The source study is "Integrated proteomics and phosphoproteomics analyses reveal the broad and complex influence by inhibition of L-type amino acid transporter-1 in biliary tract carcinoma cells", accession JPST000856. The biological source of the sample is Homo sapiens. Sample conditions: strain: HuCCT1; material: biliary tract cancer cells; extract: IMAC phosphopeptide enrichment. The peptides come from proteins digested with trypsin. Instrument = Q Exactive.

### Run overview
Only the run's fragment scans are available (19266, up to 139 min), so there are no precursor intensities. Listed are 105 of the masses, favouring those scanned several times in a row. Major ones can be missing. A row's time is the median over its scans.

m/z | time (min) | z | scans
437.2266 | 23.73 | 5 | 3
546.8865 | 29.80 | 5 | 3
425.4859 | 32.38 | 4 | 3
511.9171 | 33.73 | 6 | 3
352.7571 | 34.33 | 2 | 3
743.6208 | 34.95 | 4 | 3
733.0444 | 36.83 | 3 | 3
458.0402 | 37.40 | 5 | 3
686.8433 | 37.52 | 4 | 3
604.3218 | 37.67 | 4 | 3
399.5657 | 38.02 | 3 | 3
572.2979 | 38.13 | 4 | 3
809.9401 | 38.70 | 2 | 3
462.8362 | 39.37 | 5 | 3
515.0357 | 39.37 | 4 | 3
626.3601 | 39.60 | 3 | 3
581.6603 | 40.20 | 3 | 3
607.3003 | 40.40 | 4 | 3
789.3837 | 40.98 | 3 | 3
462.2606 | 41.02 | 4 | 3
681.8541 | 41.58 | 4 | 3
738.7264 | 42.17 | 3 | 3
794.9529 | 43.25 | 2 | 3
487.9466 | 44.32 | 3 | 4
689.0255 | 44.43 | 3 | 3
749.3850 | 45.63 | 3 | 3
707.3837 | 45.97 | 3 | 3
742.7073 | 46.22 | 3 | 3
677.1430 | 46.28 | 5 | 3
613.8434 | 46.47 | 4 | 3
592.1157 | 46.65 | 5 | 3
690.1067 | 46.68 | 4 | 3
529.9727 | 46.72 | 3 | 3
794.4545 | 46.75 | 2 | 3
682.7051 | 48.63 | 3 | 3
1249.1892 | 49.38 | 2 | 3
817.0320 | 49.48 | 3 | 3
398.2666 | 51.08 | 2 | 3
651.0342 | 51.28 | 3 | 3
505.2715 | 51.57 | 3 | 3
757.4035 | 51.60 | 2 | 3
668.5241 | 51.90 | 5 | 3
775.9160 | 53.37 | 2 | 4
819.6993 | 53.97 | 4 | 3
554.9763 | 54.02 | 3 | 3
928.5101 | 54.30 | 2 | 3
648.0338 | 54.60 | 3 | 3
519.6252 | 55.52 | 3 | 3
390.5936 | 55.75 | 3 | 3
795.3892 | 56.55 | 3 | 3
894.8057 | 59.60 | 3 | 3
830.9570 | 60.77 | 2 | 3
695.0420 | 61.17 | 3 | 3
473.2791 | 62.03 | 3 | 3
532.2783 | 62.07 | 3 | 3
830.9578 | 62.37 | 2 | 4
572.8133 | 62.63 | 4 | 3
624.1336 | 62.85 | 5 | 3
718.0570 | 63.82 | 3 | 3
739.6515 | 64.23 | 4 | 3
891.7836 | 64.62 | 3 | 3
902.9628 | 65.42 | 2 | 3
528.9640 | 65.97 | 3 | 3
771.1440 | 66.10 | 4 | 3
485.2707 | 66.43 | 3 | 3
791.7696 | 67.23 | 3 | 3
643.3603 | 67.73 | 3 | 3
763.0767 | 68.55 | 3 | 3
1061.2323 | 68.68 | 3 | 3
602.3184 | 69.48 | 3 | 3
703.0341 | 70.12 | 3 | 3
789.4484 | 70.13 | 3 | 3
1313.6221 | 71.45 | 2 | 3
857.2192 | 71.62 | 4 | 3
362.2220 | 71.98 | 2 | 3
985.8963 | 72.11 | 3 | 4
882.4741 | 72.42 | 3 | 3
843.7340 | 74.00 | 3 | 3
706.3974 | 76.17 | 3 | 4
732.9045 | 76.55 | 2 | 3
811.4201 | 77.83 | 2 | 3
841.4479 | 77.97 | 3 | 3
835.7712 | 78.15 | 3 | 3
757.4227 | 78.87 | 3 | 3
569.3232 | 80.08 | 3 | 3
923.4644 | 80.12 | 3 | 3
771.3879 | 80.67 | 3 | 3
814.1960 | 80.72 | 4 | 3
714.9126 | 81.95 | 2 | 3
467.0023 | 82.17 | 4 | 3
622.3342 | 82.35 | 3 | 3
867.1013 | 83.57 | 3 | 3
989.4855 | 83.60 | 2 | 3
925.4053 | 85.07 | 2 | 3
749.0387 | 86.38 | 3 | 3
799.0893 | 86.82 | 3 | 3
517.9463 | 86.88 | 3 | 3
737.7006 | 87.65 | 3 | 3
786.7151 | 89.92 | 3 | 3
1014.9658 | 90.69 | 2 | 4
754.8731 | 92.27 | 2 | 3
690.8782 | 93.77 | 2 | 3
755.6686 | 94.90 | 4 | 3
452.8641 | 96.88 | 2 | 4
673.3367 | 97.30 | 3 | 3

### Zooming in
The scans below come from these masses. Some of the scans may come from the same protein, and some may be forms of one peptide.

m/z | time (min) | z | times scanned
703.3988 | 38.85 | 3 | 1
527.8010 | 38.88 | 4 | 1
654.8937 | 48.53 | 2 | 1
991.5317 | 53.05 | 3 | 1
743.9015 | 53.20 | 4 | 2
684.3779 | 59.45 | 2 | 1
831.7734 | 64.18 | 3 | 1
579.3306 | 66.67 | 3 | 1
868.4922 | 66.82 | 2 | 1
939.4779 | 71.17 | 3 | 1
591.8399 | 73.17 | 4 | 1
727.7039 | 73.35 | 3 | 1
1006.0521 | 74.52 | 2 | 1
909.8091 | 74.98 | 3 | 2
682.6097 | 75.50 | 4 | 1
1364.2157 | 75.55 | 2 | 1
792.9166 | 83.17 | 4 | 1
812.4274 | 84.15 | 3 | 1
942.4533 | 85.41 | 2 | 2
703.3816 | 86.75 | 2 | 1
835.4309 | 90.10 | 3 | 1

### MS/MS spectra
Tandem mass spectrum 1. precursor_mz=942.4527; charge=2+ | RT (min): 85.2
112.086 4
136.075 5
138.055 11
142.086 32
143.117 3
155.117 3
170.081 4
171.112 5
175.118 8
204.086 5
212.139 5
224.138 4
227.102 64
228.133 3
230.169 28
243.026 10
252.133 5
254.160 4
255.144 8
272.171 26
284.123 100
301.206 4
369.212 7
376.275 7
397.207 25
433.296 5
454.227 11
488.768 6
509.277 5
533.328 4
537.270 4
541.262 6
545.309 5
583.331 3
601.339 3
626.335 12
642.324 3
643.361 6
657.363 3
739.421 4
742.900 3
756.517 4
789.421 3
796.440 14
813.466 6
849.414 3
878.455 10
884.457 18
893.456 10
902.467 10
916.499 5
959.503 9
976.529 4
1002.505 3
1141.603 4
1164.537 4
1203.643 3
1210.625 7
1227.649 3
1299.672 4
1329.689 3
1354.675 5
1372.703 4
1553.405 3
Assignment: unidentified

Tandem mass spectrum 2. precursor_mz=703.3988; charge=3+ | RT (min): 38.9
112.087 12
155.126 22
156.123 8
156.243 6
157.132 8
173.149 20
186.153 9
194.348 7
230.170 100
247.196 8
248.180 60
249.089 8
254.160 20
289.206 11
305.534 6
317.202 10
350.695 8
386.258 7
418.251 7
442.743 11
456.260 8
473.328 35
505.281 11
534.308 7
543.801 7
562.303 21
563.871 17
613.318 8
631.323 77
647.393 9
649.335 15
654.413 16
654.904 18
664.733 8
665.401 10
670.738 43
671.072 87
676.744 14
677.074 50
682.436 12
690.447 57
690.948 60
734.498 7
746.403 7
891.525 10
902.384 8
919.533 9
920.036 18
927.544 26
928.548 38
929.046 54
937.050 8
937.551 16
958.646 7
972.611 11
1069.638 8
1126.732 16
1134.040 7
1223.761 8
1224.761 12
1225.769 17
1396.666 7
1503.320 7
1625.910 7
Assignment: (tmt)-STSGS(ph)PRPAGAK(tmt)PK(tmt)
Confidence: 0.99
Ions assigned:
473.33	y2+
958.65	y5+
1126.73	y7+
563.87	y7++
690.45	y9++
317.20	b1+
418.25	b2+
505.28	b3+
562.30	b4+
631.32	b5-H3PO4+
442.74	b7-H3PO4++
289.21	a1+
534.31	a4+
670.74	parent-H3PO4+++
654.41	internal PAGAK(tmt)
112.09	imm(R-NH3)
230.17	whole tag
671.07	parent-H3PO4+++ 13C
690.95	y9++ 13C

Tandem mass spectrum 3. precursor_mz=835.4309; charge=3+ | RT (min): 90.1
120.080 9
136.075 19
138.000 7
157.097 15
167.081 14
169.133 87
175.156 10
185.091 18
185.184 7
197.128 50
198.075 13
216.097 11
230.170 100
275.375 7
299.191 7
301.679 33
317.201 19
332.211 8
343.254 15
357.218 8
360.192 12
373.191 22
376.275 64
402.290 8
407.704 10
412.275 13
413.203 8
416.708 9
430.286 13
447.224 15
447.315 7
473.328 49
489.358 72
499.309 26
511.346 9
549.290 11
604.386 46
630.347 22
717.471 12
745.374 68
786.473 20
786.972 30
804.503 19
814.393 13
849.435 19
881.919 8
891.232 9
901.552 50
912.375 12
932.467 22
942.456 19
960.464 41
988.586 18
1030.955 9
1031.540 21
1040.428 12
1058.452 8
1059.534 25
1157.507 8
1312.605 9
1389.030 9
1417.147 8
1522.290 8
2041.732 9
Assignment: (tmt)-SLS(ph)MDSQVPVYSPSIDLK(tmt)
Confidence: 0.98
Ions assigned:
376.28	y1+
489.36	y2+
604.39	y3+
717.47	y4+
804.50	y5+
901.55	y6+
988.59	y7+
317.20	b1+
430.29	b2+
1058.45	b7+
1157.51	b8+
412.28	b2-H2O+
499.31	b3-H3PO4+
630.35	b4-H3PO4+
745.37	b5-H3PO4+
912.38	b6-H2O+
960.46	b7-H3PO4+
1040.43	b7-H2O+
1059.53	b8-H3PO4+
402.29	a2+
157.10	internal SP-CO
167.08	internal SP-H2O
169.13	internal VP-CO
185.09	internal SP
197.13	internal VP
216.10	internal SQ
360.19	internal PVY
413.20	internal PSID
447.22	internal PVYS
136.08	imm(Y)
230.17	whole tag

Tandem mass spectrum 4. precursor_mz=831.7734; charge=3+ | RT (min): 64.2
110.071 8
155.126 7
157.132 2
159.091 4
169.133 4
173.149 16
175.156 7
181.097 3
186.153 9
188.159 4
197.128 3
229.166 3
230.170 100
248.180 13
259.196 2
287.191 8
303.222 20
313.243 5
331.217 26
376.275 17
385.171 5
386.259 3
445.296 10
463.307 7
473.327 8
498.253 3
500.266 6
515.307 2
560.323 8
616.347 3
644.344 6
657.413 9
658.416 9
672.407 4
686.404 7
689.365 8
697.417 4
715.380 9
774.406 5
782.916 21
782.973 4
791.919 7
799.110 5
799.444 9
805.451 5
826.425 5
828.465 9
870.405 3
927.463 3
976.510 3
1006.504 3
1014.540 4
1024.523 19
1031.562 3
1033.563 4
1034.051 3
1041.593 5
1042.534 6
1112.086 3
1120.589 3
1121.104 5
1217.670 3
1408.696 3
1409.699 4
Assignment: (tmt)-TPSEALWK(tmt)PTHEDS(ph)K(tmt)
Confidence: 0.95
Runners-up: (tmt)-TPSEALWK(tmt)PT(ph)HEDSK(tmt), probability 0.05
Ions assigned (first sequence):
376.28	y1+
331.22	b1+
644.34	b4+
715.38	b5+
828.47	b6+
1014.54	b7+
686.40	b8++
445.30	y2-H3PO4+
560.32	y3-H3PO4+
689.37	y4-H3PO4+
385.17	y4-H2O++
826.43	y5-H3PO4+
927.46	y6-H3PO4+
1024.52	y7-H3PO4+
303.22	a1+
616.35	a4+
799.11	parent-H3PO4+++
498.25	internal PSEAL
110.07	imm(H)
159.09	imm(W)
230.17	whole tag
799.44	parent-H3PO4+++ 13C

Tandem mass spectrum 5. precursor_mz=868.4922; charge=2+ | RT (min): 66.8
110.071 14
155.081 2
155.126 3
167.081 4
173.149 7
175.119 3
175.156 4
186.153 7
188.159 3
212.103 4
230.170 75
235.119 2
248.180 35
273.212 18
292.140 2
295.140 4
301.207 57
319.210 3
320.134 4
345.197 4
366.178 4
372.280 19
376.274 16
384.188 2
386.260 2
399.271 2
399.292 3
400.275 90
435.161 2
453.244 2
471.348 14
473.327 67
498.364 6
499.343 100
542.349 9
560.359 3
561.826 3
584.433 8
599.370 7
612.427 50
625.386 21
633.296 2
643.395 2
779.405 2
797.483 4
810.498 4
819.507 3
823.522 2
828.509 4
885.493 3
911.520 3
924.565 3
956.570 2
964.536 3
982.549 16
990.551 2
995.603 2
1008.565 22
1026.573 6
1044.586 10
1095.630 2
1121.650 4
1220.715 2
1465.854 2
Assignment: (tmt)-AVVLPGGTAT(ph)SPK(tmt)
Confidence: 0.70
Runners-up: (tmt)-AVVLPGGTATS(ph)PK(tmt), probability 0.30
Ions assigned (first sequence):
376.27	y1+
473.33	y2+
560.36	y3+
301.21	b1+
400.28	b2+
499.34	b3+
612.43	b4+
823.52	b7+
924.57	b8+
995.60	b9+
542.35	y3-H2O+
643.40	y4-H3PO4+
1026.57	y9-H3PO4+
273.21	a1+
372.28	a2+
471.35	a3+
584.43	a4+
819.51	parent-H3PO4++
155.08	internal PG
212.10	internal PGG
384.19	internal PGGTA
230.17	whole tag

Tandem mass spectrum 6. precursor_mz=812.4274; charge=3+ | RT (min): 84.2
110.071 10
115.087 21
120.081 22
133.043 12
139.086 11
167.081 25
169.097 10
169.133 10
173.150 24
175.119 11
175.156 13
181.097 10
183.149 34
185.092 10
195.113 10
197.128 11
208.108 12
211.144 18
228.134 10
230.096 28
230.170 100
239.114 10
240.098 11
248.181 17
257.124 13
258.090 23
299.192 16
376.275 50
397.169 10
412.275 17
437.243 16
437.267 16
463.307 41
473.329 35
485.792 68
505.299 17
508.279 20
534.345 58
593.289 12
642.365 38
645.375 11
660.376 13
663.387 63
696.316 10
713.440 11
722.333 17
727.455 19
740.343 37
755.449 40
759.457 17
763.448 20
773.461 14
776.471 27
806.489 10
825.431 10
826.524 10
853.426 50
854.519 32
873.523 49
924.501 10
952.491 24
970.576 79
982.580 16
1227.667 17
Assignment: (tmt)-S(ph)LTELVQQPC(cam)PPIEASK(tmt)
Confidence: 0.99
Ions assigned:
376.28	y1+
463.31	y2+
534.35	y3+
663.39	y4+
776.47	y5+
873.52	y6+
437.27	y6++
970.58	y7+
485.79	y7++
1227.67	y9+
397.17	b1+
740.34	b4+
853.43	b5+
952.49	b6+
645.38	y4-H2O+
412.28	b2-H3PO4+
593.29	b3-H2O+
642.37	b4-H3PO4+
722.33	b4-H2O+
755.45	b5-H3PO4+
854.52	b6-H3PO4+
982.58	b7-H3PO4+
825.43	a5+
924.50	a6+
183.15	internal PI-CO
195.11	internal PP
211.14	internal PI
228.13	internal VQ
230.10	internal PC(cam)-CO
257.12	internal QQ
258.09	internal PC(cam)
437.24	internal PPIE
508.28	internal PPIEA
133.04	imm(C(cam))
230.17	whole tag

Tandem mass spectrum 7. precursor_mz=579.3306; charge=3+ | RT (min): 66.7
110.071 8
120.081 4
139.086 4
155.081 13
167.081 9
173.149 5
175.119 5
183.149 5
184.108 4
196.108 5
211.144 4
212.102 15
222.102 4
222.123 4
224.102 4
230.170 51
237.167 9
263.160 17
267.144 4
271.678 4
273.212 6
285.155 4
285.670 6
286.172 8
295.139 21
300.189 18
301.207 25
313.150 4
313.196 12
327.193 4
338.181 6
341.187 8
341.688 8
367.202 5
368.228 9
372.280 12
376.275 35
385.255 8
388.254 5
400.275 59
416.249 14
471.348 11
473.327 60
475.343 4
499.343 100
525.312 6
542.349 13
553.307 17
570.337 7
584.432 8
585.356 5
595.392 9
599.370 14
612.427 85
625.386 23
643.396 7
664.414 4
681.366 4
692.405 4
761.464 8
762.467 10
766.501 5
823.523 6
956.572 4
Assignment: (tmt)-AVVLPGGTATS(ph)PK(tmt)
Confidence: 0.98
Ions assigned:
376.28	y1+
473.33	y2+
237.17	y2++
301.21	b1+
400.28	b2+
499.34	b3+
612.43	b4+
766.50	b6+
823.52	b7+
542.35	y3-H3PO4+
271.68	y3-H3PO4++
643.40	y4-H3PO4+
570.34	y10-H3PO4++
273.21	a1+
372.28	a2+
471.35	a3+
584.43	a4+
155.08	internal PG
183.15	internal LP-CO
211.14	internal LP
212.10	internal PGG
313.15	internal PGGT
230.17	whole tag

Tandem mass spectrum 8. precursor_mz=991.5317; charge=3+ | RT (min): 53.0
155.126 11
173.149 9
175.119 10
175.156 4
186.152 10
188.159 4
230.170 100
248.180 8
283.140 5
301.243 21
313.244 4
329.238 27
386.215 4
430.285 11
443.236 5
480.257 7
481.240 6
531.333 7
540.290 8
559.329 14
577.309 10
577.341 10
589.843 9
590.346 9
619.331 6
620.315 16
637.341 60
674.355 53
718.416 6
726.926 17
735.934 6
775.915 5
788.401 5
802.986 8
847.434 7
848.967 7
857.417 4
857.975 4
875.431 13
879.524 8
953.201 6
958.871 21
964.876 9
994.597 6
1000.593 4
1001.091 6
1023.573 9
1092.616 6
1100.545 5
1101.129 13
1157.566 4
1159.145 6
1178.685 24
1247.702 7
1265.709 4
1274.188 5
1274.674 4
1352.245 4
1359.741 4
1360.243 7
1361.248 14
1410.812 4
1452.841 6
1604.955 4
Assignment: (tmt)-VTEN(deam)GGS(ph)PQGIK(tmt)SPSK(tmt)PPGPNR
Confidence: 0.90
Ions assigned:
175.12	y1+
386.22	y3+
443.24	y4+
540.29	y5+
637.34	y6+
994.60	y7+
1178.69	y9+
589.84	y9++
1265.71	y10+
329.24	b1+
430.29	b2+
559.33	b3+
674.36	b4+
788.40	b6+
620.32	y6-NH3+
1247.70	y10-H2O+
1604.96	y11-H2O+
802.99	y11-H2O++
1000.59	y15-H2O++
1001.09	y15-NH3++
1101.13	y18-H3PO4++
857.42	b7-H3PO4+
848.97	b13-H3PO4++
301.24	a1+
531.33	a3+
958.87	parent-H3PO4+++
283.14	internal PQG
230.17	whole tag
590.35	y9++ 13C

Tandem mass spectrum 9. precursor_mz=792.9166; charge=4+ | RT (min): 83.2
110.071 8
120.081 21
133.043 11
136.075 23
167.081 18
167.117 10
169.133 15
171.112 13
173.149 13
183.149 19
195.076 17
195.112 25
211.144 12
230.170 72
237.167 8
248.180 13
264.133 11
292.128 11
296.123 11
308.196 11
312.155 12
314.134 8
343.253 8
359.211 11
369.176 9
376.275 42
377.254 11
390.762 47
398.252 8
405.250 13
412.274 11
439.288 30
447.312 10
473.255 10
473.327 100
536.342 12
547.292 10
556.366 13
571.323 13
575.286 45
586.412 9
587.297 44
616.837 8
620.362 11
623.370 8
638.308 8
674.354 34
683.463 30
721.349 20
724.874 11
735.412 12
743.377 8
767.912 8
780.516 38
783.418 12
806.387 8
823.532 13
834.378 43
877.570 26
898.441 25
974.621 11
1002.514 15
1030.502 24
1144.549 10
Assignment: (tmt)-ESEVC(cam)PVPTNS(ph)PSPPPLPPPPPLPK(tmt)
Confidence: 0.50
Runners-up: (tmt)-ESEVC(cam)PVPTNSPS(ph)PPPLPPPPPLPK(tmt), probability 0.40; (tmt)-ESEVC(cam)PVPT(ph)NSPSPPPLPPPPPLPK(tmt), probability 0.10
Ions assigned (first sequence):
376.28	y1+
473.33	y2+
237.17	y2++
586.41	y3+
683.46	y4+
780.52	y5+
390.76	y5++
877.57	y6+
439.29	y6++
974.62	y7+
536.34	y8++
359.21	b1+
575.29	b3+
674.35	b4+
834.38	b5+
1030.50	b7+
547.29	a3+
806.39	a5+
1002.51	a7+
167.12	internal PP-CO
183.15	internal PL-CO
195.11	internal PP
211.14	internal PL
308.20	internal PPL
405.25	internal PPPL
133.04	imm(C(cam))
230.17	whole tag

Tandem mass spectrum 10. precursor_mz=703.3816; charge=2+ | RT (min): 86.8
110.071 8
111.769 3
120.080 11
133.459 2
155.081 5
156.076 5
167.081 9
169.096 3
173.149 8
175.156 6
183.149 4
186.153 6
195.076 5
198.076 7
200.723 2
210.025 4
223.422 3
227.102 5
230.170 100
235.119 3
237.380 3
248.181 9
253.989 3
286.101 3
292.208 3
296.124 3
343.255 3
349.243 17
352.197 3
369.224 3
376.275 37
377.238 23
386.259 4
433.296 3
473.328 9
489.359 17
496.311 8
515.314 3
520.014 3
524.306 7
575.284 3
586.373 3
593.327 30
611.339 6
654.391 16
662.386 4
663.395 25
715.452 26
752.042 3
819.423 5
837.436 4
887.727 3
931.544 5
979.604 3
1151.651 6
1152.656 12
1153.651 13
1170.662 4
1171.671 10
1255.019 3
Assignment: (tmt)-FFS(ph)PELK(tmt)
Confidence: 0.99
Ions assigned:
376.28	y1+
489.36	y2+
715.45	y4+
377.24	b1+
524.31	b2+
931.54	y6-H3PO4+
593.33	b3-H3PO4+
819.42	b5-H3PO4+
349.24	a1+
496.31	a2+
654.39	parent-H3PO4++
120.08	imm(F)
230.17	whole tag

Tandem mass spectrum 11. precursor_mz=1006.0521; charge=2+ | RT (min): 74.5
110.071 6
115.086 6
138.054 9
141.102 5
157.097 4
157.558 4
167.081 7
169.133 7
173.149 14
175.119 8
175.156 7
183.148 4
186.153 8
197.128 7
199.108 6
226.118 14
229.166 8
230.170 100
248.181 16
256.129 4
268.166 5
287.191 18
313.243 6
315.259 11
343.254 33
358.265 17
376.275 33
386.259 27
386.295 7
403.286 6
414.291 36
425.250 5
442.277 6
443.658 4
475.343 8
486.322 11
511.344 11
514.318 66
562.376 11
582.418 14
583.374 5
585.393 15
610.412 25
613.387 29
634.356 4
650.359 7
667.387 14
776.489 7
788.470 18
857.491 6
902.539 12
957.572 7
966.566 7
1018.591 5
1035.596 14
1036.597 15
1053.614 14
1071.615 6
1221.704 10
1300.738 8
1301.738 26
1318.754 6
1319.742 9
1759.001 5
Assignment: (tmt)-GVQVPVS(ph)PGTIPQPVAR
Confidence: 0.99
Ions assigned:
175.12	y1+
442.28	y4+
667.39	y6+
1035.60	y10+
287.19	b1+
386.26	b2+
514.32	b3+
613.39	b4+
425.25	y4-NH3+
650.36	y6-NH3+
1300.74	y13-H3PO4+
358.27	a2+
486.32	a3+
585.39	a4+
256.13	internal PGT
268.17	internal PVA
230.17	whole tag
1036.60	y10+ 13C

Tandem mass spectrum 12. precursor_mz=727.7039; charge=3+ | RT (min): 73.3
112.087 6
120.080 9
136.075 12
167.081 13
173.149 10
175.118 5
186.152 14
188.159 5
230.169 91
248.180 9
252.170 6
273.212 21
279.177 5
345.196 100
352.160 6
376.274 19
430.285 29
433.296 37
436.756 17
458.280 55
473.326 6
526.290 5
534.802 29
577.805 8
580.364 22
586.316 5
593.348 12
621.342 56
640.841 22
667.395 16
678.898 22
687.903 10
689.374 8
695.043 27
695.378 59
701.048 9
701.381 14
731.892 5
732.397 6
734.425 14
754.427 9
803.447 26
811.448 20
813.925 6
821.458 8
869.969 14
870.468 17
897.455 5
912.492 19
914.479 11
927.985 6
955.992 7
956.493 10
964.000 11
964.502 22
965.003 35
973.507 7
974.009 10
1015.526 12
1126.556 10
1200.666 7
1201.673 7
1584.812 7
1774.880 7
Assignment: (tmt)-DIYLS(ph)PDRTGSSFGK(tmt)
Confidence: 0.99
Ions assigned:
376.27	y1+
433.30	y2+
580.36	y3+
667.40	y4+
754.43	y5+
811.45	y6+
912.49	y7+
534.80	y8++
640.84	y10++
345.20	b1+
458.28	b2+
621.34	b3+
734.43	b4+
526.29	y8-NH3++
731.89	y12-H3PO4++
869.97	y14-H3PO4++
803.45	b5-H3PO4+
1015.53	b7-H3PO4+
586.32	b8-H3PO4++
430.29	a2+
593.35	a3+
695.04	parent-H3PO4+++
112.09	imm(R-NH3)
120.08	imm(F)
136.08	imm(Y)
230.17	whole tag
695.38	parent-H3PO4+++ 13C
732.40	y12-H3PO4++ 13C
870.47	y14-H3PO4++ 13C

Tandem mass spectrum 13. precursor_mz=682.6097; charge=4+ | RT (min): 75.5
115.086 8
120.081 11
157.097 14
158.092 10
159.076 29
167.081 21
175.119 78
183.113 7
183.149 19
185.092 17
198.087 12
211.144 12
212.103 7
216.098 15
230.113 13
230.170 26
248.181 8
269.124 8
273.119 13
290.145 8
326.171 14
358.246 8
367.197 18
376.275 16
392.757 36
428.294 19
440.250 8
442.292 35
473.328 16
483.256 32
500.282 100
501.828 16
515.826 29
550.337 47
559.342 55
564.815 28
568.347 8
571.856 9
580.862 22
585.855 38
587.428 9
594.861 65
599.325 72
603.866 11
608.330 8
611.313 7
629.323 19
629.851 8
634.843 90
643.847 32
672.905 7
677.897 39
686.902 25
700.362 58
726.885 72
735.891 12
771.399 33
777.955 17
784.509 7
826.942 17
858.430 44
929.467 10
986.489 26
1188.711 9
Assignment: (tmt)-K(tmt)QS(ph)VFSAPSLSAGASAAEPLDR
Confidence: 0.99
Ions assigned:
175.12	y1+
290.15	y2+
500.28	y4+
629.32	y5+
700.36	y6+
771.40	y7+
858.43	y8+
929.47	y9+
986.49	y10+
587.43	b1+
358.25	b2++
564.82	b5++
608.33	b6++
643.85	b7++
735.89	b9++
158.09	y1-NH3+
273.12	y2-NH3+
483.26	y4-NH3+
611.31	y5-H2O+
784.51	b3-H3PO4+
392.76	b3-H3PO4++
442.29	b4-H3PO4++
515.83	b5-H3PO4++
559.34	b6-H3PO4++
599.33	b6-H2O++
1188.71	b7-H3PO4+
594.86	b7-H3PO4++
634.84	b7-H2O++
686.90	b9-H3PO4++
726.89	b9-H2O++
826.94	b11-H2O++
157.10	internal PS-CO
159.08	internal SA
167.08	internal PS-H2O
183.15	internal PL-CO
185.09	internal PS
198.09	internal SAG-H2O
211.14	internal PL
212.10	internal ASA-H2O
216.10	internal SAG
230.11	internal ASA
326.17	internal PLD
120.08	imm(F)
230.17	whole tag

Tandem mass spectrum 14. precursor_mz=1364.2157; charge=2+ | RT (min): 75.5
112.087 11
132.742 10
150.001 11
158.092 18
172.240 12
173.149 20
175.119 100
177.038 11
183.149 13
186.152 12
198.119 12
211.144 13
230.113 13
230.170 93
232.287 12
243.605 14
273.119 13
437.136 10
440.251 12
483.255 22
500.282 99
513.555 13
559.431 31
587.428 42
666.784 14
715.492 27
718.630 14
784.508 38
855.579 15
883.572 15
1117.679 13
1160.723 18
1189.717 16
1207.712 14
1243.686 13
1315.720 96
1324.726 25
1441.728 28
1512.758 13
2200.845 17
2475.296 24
The same neutral mass as scan 13, in a different charge state and at about the same time. A modification may sit on another residue here, which would move the fragments between the two sites. Recurring here: that scan's b1+, y1+ and y4+.
Assignment: (tmt)-K(tmt)QSVFS(ph)APSLSAGASAAEPLDR
Confidence: 0.55
Runners-up: (tmt)-K(tmt)QS(ph)VFSAPSLSAGASAAEPLDR, probability 0.35
Ions assigned (first sequence):
175.12	y1+
500.28	y4+
1441.73	y15+
1512.76	y16+
587.43	b1+
715.49	b2+
158.09	y1-NH3+
273.12	y2-NH3+
483.26	y4-NH3+
784.51	b3-H2O+
883.57	b4-H2O+
1117.68	b6-H3PO4+
559.43	a1+
183.15	internal PL-CO
211.14	internal PL
230.11	internal ASA
112.09	imm(R-NH3)
230.17	whole tag

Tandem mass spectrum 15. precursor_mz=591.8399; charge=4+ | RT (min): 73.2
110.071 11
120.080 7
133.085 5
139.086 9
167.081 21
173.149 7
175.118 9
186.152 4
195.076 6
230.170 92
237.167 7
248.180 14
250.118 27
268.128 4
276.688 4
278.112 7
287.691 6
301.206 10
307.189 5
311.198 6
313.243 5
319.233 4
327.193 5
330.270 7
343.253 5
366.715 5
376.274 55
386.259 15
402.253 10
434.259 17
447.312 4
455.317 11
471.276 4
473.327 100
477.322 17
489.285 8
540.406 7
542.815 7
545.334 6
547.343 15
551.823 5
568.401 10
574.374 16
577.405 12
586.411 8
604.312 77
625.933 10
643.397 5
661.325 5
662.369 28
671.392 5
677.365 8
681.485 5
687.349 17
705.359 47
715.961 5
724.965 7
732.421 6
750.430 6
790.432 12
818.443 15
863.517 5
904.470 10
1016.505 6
Assignment: (tmt)-ATSDTLES(ph)PPK(tmt)IIPK(tmt)
Confidence: 0.99
Ions assigned:
376.27	y1+
473.33	y2+
237.17	y2++
586.41	y3+
577.41	y6++
625.93	y7++
301.21	b1+
402.25	b2+
489.29	b3+
604.31	b4+
705.36	b5+
818.44	b6+
455.32	y2-H2O+
568.40	y3-H2O+
681.49	y4-H2O+
724.97	y9-H3PO4++
471.28	b3-H2O+
687.35	b5-H2O+
1016.51	b8-H3PO4+
677.37	a5+
230.17	whole tag

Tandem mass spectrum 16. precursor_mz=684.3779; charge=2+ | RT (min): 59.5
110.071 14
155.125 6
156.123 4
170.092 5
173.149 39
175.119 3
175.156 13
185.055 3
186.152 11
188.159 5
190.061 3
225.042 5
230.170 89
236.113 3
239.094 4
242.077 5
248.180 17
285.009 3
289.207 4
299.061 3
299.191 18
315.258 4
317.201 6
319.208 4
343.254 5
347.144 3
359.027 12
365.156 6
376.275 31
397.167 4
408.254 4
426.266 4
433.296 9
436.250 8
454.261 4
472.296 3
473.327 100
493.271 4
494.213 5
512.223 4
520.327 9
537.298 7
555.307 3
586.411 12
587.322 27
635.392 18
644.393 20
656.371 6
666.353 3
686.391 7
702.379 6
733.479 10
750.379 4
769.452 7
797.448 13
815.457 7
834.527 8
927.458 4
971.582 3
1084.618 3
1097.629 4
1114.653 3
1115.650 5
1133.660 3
Assignment: (tmt)-S(ph)HTFLPK(tmt)
Confidence: 0.98
Ions assigned:
376.28	y1+
473.33	y2+
586.41	y3+
733.48	y4+
834.53	y5+
971.58	y6+
397.17	b1+
436.25	b2-H3PO4+
537.30	b3-H3PO4+
797.45	b5-H3PO4+
635.39	parent-H3PO4++
110.07	imm(H)
230.17	whole tag

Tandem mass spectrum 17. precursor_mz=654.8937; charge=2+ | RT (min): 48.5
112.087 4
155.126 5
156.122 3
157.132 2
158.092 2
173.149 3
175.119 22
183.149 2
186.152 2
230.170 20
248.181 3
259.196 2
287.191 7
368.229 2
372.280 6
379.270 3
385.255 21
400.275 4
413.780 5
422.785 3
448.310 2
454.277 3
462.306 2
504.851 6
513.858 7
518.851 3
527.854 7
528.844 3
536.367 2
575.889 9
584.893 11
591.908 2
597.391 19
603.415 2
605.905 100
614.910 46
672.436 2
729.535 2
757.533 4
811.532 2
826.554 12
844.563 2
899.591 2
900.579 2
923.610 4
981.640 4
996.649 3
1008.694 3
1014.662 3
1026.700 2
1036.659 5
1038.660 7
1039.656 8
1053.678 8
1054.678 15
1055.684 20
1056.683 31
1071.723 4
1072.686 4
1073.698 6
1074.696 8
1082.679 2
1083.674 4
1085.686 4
Assignment: (tmt)-GIK(tmt)S(ph)PIR
Confidence: 0.99
Ions assigned:
175.12	y1+
385.26	y3+
287.19	b1+
400.28	b2+
757.53	b3+
158.09	y1-NH3+
368.23	y3-NH3+
454.28	y4-H3PO4+
811.53	y5-H3PO4+
826.55	b4-H3PO4+
413.78	b4-H3PO4++
923.61	b5-H3PO4+
462.31	b5-H3PO4++
518.85	b6-H3PO4++
259.20	a1+
372.28	a2+
729.54	a3+
605.91	parent-H3PO4++
112.09	imm(R-NH3)
230.17	whole tag

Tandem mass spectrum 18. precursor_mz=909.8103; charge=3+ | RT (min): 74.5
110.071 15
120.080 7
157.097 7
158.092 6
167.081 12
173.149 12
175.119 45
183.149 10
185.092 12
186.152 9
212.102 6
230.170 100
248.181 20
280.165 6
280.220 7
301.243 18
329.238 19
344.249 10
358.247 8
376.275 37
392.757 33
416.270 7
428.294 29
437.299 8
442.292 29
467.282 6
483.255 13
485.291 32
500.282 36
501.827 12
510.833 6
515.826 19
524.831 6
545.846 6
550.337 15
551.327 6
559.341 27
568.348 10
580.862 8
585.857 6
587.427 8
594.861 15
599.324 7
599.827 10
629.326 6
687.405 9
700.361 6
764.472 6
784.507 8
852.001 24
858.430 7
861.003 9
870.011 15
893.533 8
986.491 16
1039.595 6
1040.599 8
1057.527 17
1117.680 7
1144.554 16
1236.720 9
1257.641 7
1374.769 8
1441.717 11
The same neutral mass as scan 13, at another charge. Shared peaks include that scan's b1+, b2++, y1+, y4+, y5+, y6+, y8+ and y10+.
Assignment: (tmt)-K(tmt)QS(ph)VFSAPSLSAGASAAEPLDR
Confidence: 0.99
Ions assigned:
175.12	y1+
500.28	y4+
629.33	y5+
700.36	y6+
858.43	y8+
986.49	y10+
1057.53	y11+
1144.55	y12+
1257.64	y13+
1441.72	y15+
587.43	b1+
358.25	b2++
158.09	y1-NH3+
483.26	y4-NH3+
784.51	b3-H3PO4+
392.76	b3-H3PO4++
442.29	b4-H3PO4++
515.83	b5-H3PO4++
1117.68	b6-H3PO4+
559.34	b6-H3PO4++
599.32	b6-H2O++
594.86	b7-H3PO4++
120.08	imm(F)
230.17	whole tag
599.83	b6-H2O++ 13C

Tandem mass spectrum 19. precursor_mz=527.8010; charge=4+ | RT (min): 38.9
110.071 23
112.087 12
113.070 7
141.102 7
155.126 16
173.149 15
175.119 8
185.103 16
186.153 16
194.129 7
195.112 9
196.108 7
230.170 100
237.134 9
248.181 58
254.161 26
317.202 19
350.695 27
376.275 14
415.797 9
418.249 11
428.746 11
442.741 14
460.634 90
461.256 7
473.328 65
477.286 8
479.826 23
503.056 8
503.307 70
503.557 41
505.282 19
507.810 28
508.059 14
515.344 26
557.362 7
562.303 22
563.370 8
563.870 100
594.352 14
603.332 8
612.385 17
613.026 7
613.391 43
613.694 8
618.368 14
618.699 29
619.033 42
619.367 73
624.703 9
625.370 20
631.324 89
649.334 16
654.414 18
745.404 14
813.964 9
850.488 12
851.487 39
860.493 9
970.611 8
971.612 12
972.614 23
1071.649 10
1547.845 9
The same neutral mass as scan 2, at another charge and at about the same time. Shared peaks include that scan's b1+, b2+, b3+, b4+, y2+ and y7++.
Assignment: (tmt)-STSGS(ph)PRPAGAK(tmt)PK(tmt)
Confidence: 0.99
Ions assigned:
376.28	y1+
473.33	y2+
415.80	y3++
479.83	y5++
515.34	y6++
563.87	y7++
460.63	y9+++
317.20	b1+
418.25	b2+
505.28	b3+
562.30	b4+
631.32	b5-H3PO4+
442.74	b7-H3PO4++
477.29	a3+
503.31	parent-H3PO4++++
557.36	internal AGAK(tmt)
654.41	internal PAGAK(tmt)
112.09	imm(R-NH3)
230.17	whole tag
503.56	parent-H3PO4++++ 13C

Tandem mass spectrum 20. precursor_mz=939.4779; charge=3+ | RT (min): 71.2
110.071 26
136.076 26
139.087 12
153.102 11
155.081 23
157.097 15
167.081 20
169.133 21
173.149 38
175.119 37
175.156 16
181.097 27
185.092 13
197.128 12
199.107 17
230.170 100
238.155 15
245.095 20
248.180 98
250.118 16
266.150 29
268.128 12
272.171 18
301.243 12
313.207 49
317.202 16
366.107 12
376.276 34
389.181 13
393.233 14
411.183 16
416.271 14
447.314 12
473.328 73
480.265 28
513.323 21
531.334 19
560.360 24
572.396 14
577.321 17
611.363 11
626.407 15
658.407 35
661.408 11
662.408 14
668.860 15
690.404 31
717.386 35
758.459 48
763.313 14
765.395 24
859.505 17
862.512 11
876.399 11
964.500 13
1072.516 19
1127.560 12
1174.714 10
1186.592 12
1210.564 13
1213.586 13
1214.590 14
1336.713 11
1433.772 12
Assignment: (tmt)-SVLFGLMNSGTPEDSEFRADGK(tmt) via the M+1 peak
Confidence: 0.40
Runners-up: something else, probability 0.60
Ions assigned:
376.28	y1+
317.20	b1+
416.27	b2+
1336.71	b11+
1433.77	b12+
266.15	y3-NH3++
658.41	b4-H2O+
230.17	whole tag

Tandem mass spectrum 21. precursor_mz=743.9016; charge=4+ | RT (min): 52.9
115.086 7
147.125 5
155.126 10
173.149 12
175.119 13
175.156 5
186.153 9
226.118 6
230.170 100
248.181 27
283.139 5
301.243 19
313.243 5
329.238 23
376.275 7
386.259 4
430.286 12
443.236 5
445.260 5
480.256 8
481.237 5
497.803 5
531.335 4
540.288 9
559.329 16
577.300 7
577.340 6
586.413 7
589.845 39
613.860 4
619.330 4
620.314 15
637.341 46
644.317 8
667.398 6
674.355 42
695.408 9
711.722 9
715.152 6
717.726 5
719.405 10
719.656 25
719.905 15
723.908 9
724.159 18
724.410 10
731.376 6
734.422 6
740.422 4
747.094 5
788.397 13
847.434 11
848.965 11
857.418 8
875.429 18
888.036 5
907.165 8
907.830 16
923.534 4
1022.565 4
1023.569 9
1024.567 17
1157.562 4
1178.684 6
Same neutral mass as scan 8, at another charge and at about the same time. Recurring here: that scan's b4+, b6+, y1+, y4+, y5+, y6+, y9+ and y9++.
Assignment: (tmt)-VTEN(deam)GGS(ph)PQGIK(tmt)SPSK(tmt)PPGPNR
Confidence: 0.90
Ions assigned:
175.12	y1+
443.24	y4+
540.29	y5+
637.34	y6+
497.80	y7++
1178.68	y9+
589.85	y9++
329.24	b1+
430.29	b2+
559.33	b3+
674.36	b4+
731.38	b5+
788.40	b6+
620.31	y6-NH3+
888.04	y13-H2O++
857.42	b7-H3PO4+
848.97	b13-H3PO4++
301.24	a1+
531.34	a3+
719.41	parent-H3PO4++++
283.14	internal PQG
230.17	whole tag
719.66	parent-H3PO4++++ 13C
719.91	parent-H3PO4++++ 13C2

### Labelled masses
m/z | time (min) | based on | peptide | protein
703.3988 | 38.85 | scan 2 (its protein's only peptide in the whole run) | (tmt)-STSGS(ph)PRPAGAK(tmt)PK(tmt) | SAP130 (rests on one peptide)
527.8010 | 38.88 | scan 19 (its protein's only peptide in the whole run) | (tmt)-STSGS(ph)PRPAGAK(tmt)PK(tmt) | SAP130 (rests on one peptide)
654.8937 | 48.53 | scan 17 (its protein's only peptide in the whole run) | (tmt)-GIK(tmt)S(ph)PIR | SLF2 (rests on one peptide)
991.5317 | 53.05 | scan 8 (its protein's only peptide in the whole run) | (tmt)-VTEN(deam)GGS(ph)PQGIK(tmt)SPSK(tmt)PPGPNR | RREB1 (rests on one peptide)
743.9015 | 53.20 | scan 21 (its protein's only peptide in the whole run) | (tmt)-VTEN(deam)GGS(ph)PQGIK(tmt)SPSK(tmt)PPGPNR | RREB1 (rests on one peptide)
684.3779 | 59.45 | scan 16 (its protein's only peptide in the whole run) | (tmt)-S(ph)HTFLPK(tmt) | CNP (rests on one peptide)
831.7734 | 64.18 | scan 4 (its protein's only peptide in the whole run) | (tmt)-TPSEALWK(tmt)PTHEDS(ph)K(tmt) (site uncertain) | GTF3C4 (rests on one peptide)
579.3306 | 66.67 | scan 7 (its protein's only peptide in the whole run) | (tmt)-AVVLPGGTATS(ph)PK(tmt) | ZNF687 (rests on one peptide)
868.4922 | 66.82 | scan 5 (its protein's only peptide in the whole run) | (tmt)-AVVLPGGTAT(ph)SPK(tmt) (site uncertain) | ZNF687 (rests on one peptide)
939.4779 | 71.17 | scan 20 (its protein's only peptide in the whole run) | (tmt)-SVLFGLMNSGTPEDSEFRADGK(tmt) via the M+1 peak (only a guess) | HASPIN, if the peptide is right (rests on one peptide)
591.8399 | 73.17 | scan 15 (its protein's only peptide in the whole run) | (tmt)-ATSDTLES(ph)PPK(tmt)IIPK(tmt) | USP1 (rests on one peptide)
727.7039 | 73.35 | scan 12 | (tmt)-DIYLS(ph)PDRTGSSFGK(tmt) | ZRSR2
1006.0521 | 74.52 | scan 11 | (tmt)-GVQVPVS(ph)PGTIPQPVAR | JADE1
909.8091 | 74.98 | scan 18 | (tmt)-K(tmt)QS(ph)VFSAPSLSAGASAAEPLDR | ITPR3
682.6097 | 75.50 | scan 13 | (tmt)-K(tmt)QS(ph)VFSAPSLSAGASAAEPLDR | ITPR3
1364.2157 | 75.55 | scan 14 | (tmt)-K(tmt)QSVFS(ph)APSLSAGASAAEPLDR (site uncertain) | ITPR3
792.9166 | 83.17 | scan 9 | (tmt)-ESEVC(cam)PVPTNS(ph)PSPPPLPPPPPLPK(tmt) (site uncertain) | ZBTB21
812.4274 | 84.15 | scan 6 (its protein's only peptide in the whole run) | (tmt)-S(ph)LTELVQQPC(cam)PPIEASK(tmt) | CUX1 (rests on one peptide)
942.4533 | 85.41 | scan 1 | not assigned | -
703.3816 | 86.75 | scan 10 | (tmt)-FFS(ph)PELK(tmt) | ZBTB21
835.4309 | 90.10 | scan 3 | (tmt)-SLS(ph)MDSQVPVYSPSIDLK(tmt) | ZBTB21

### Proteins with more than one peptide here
- Scans 3, 9 and 10: 3 peptides of Zinc finger and BTB domain-containing protein 21 (ZBTB21, Q9ULJ3). These scans cover residues 343-360, 757-763 and 971-995 of its 1066 residues.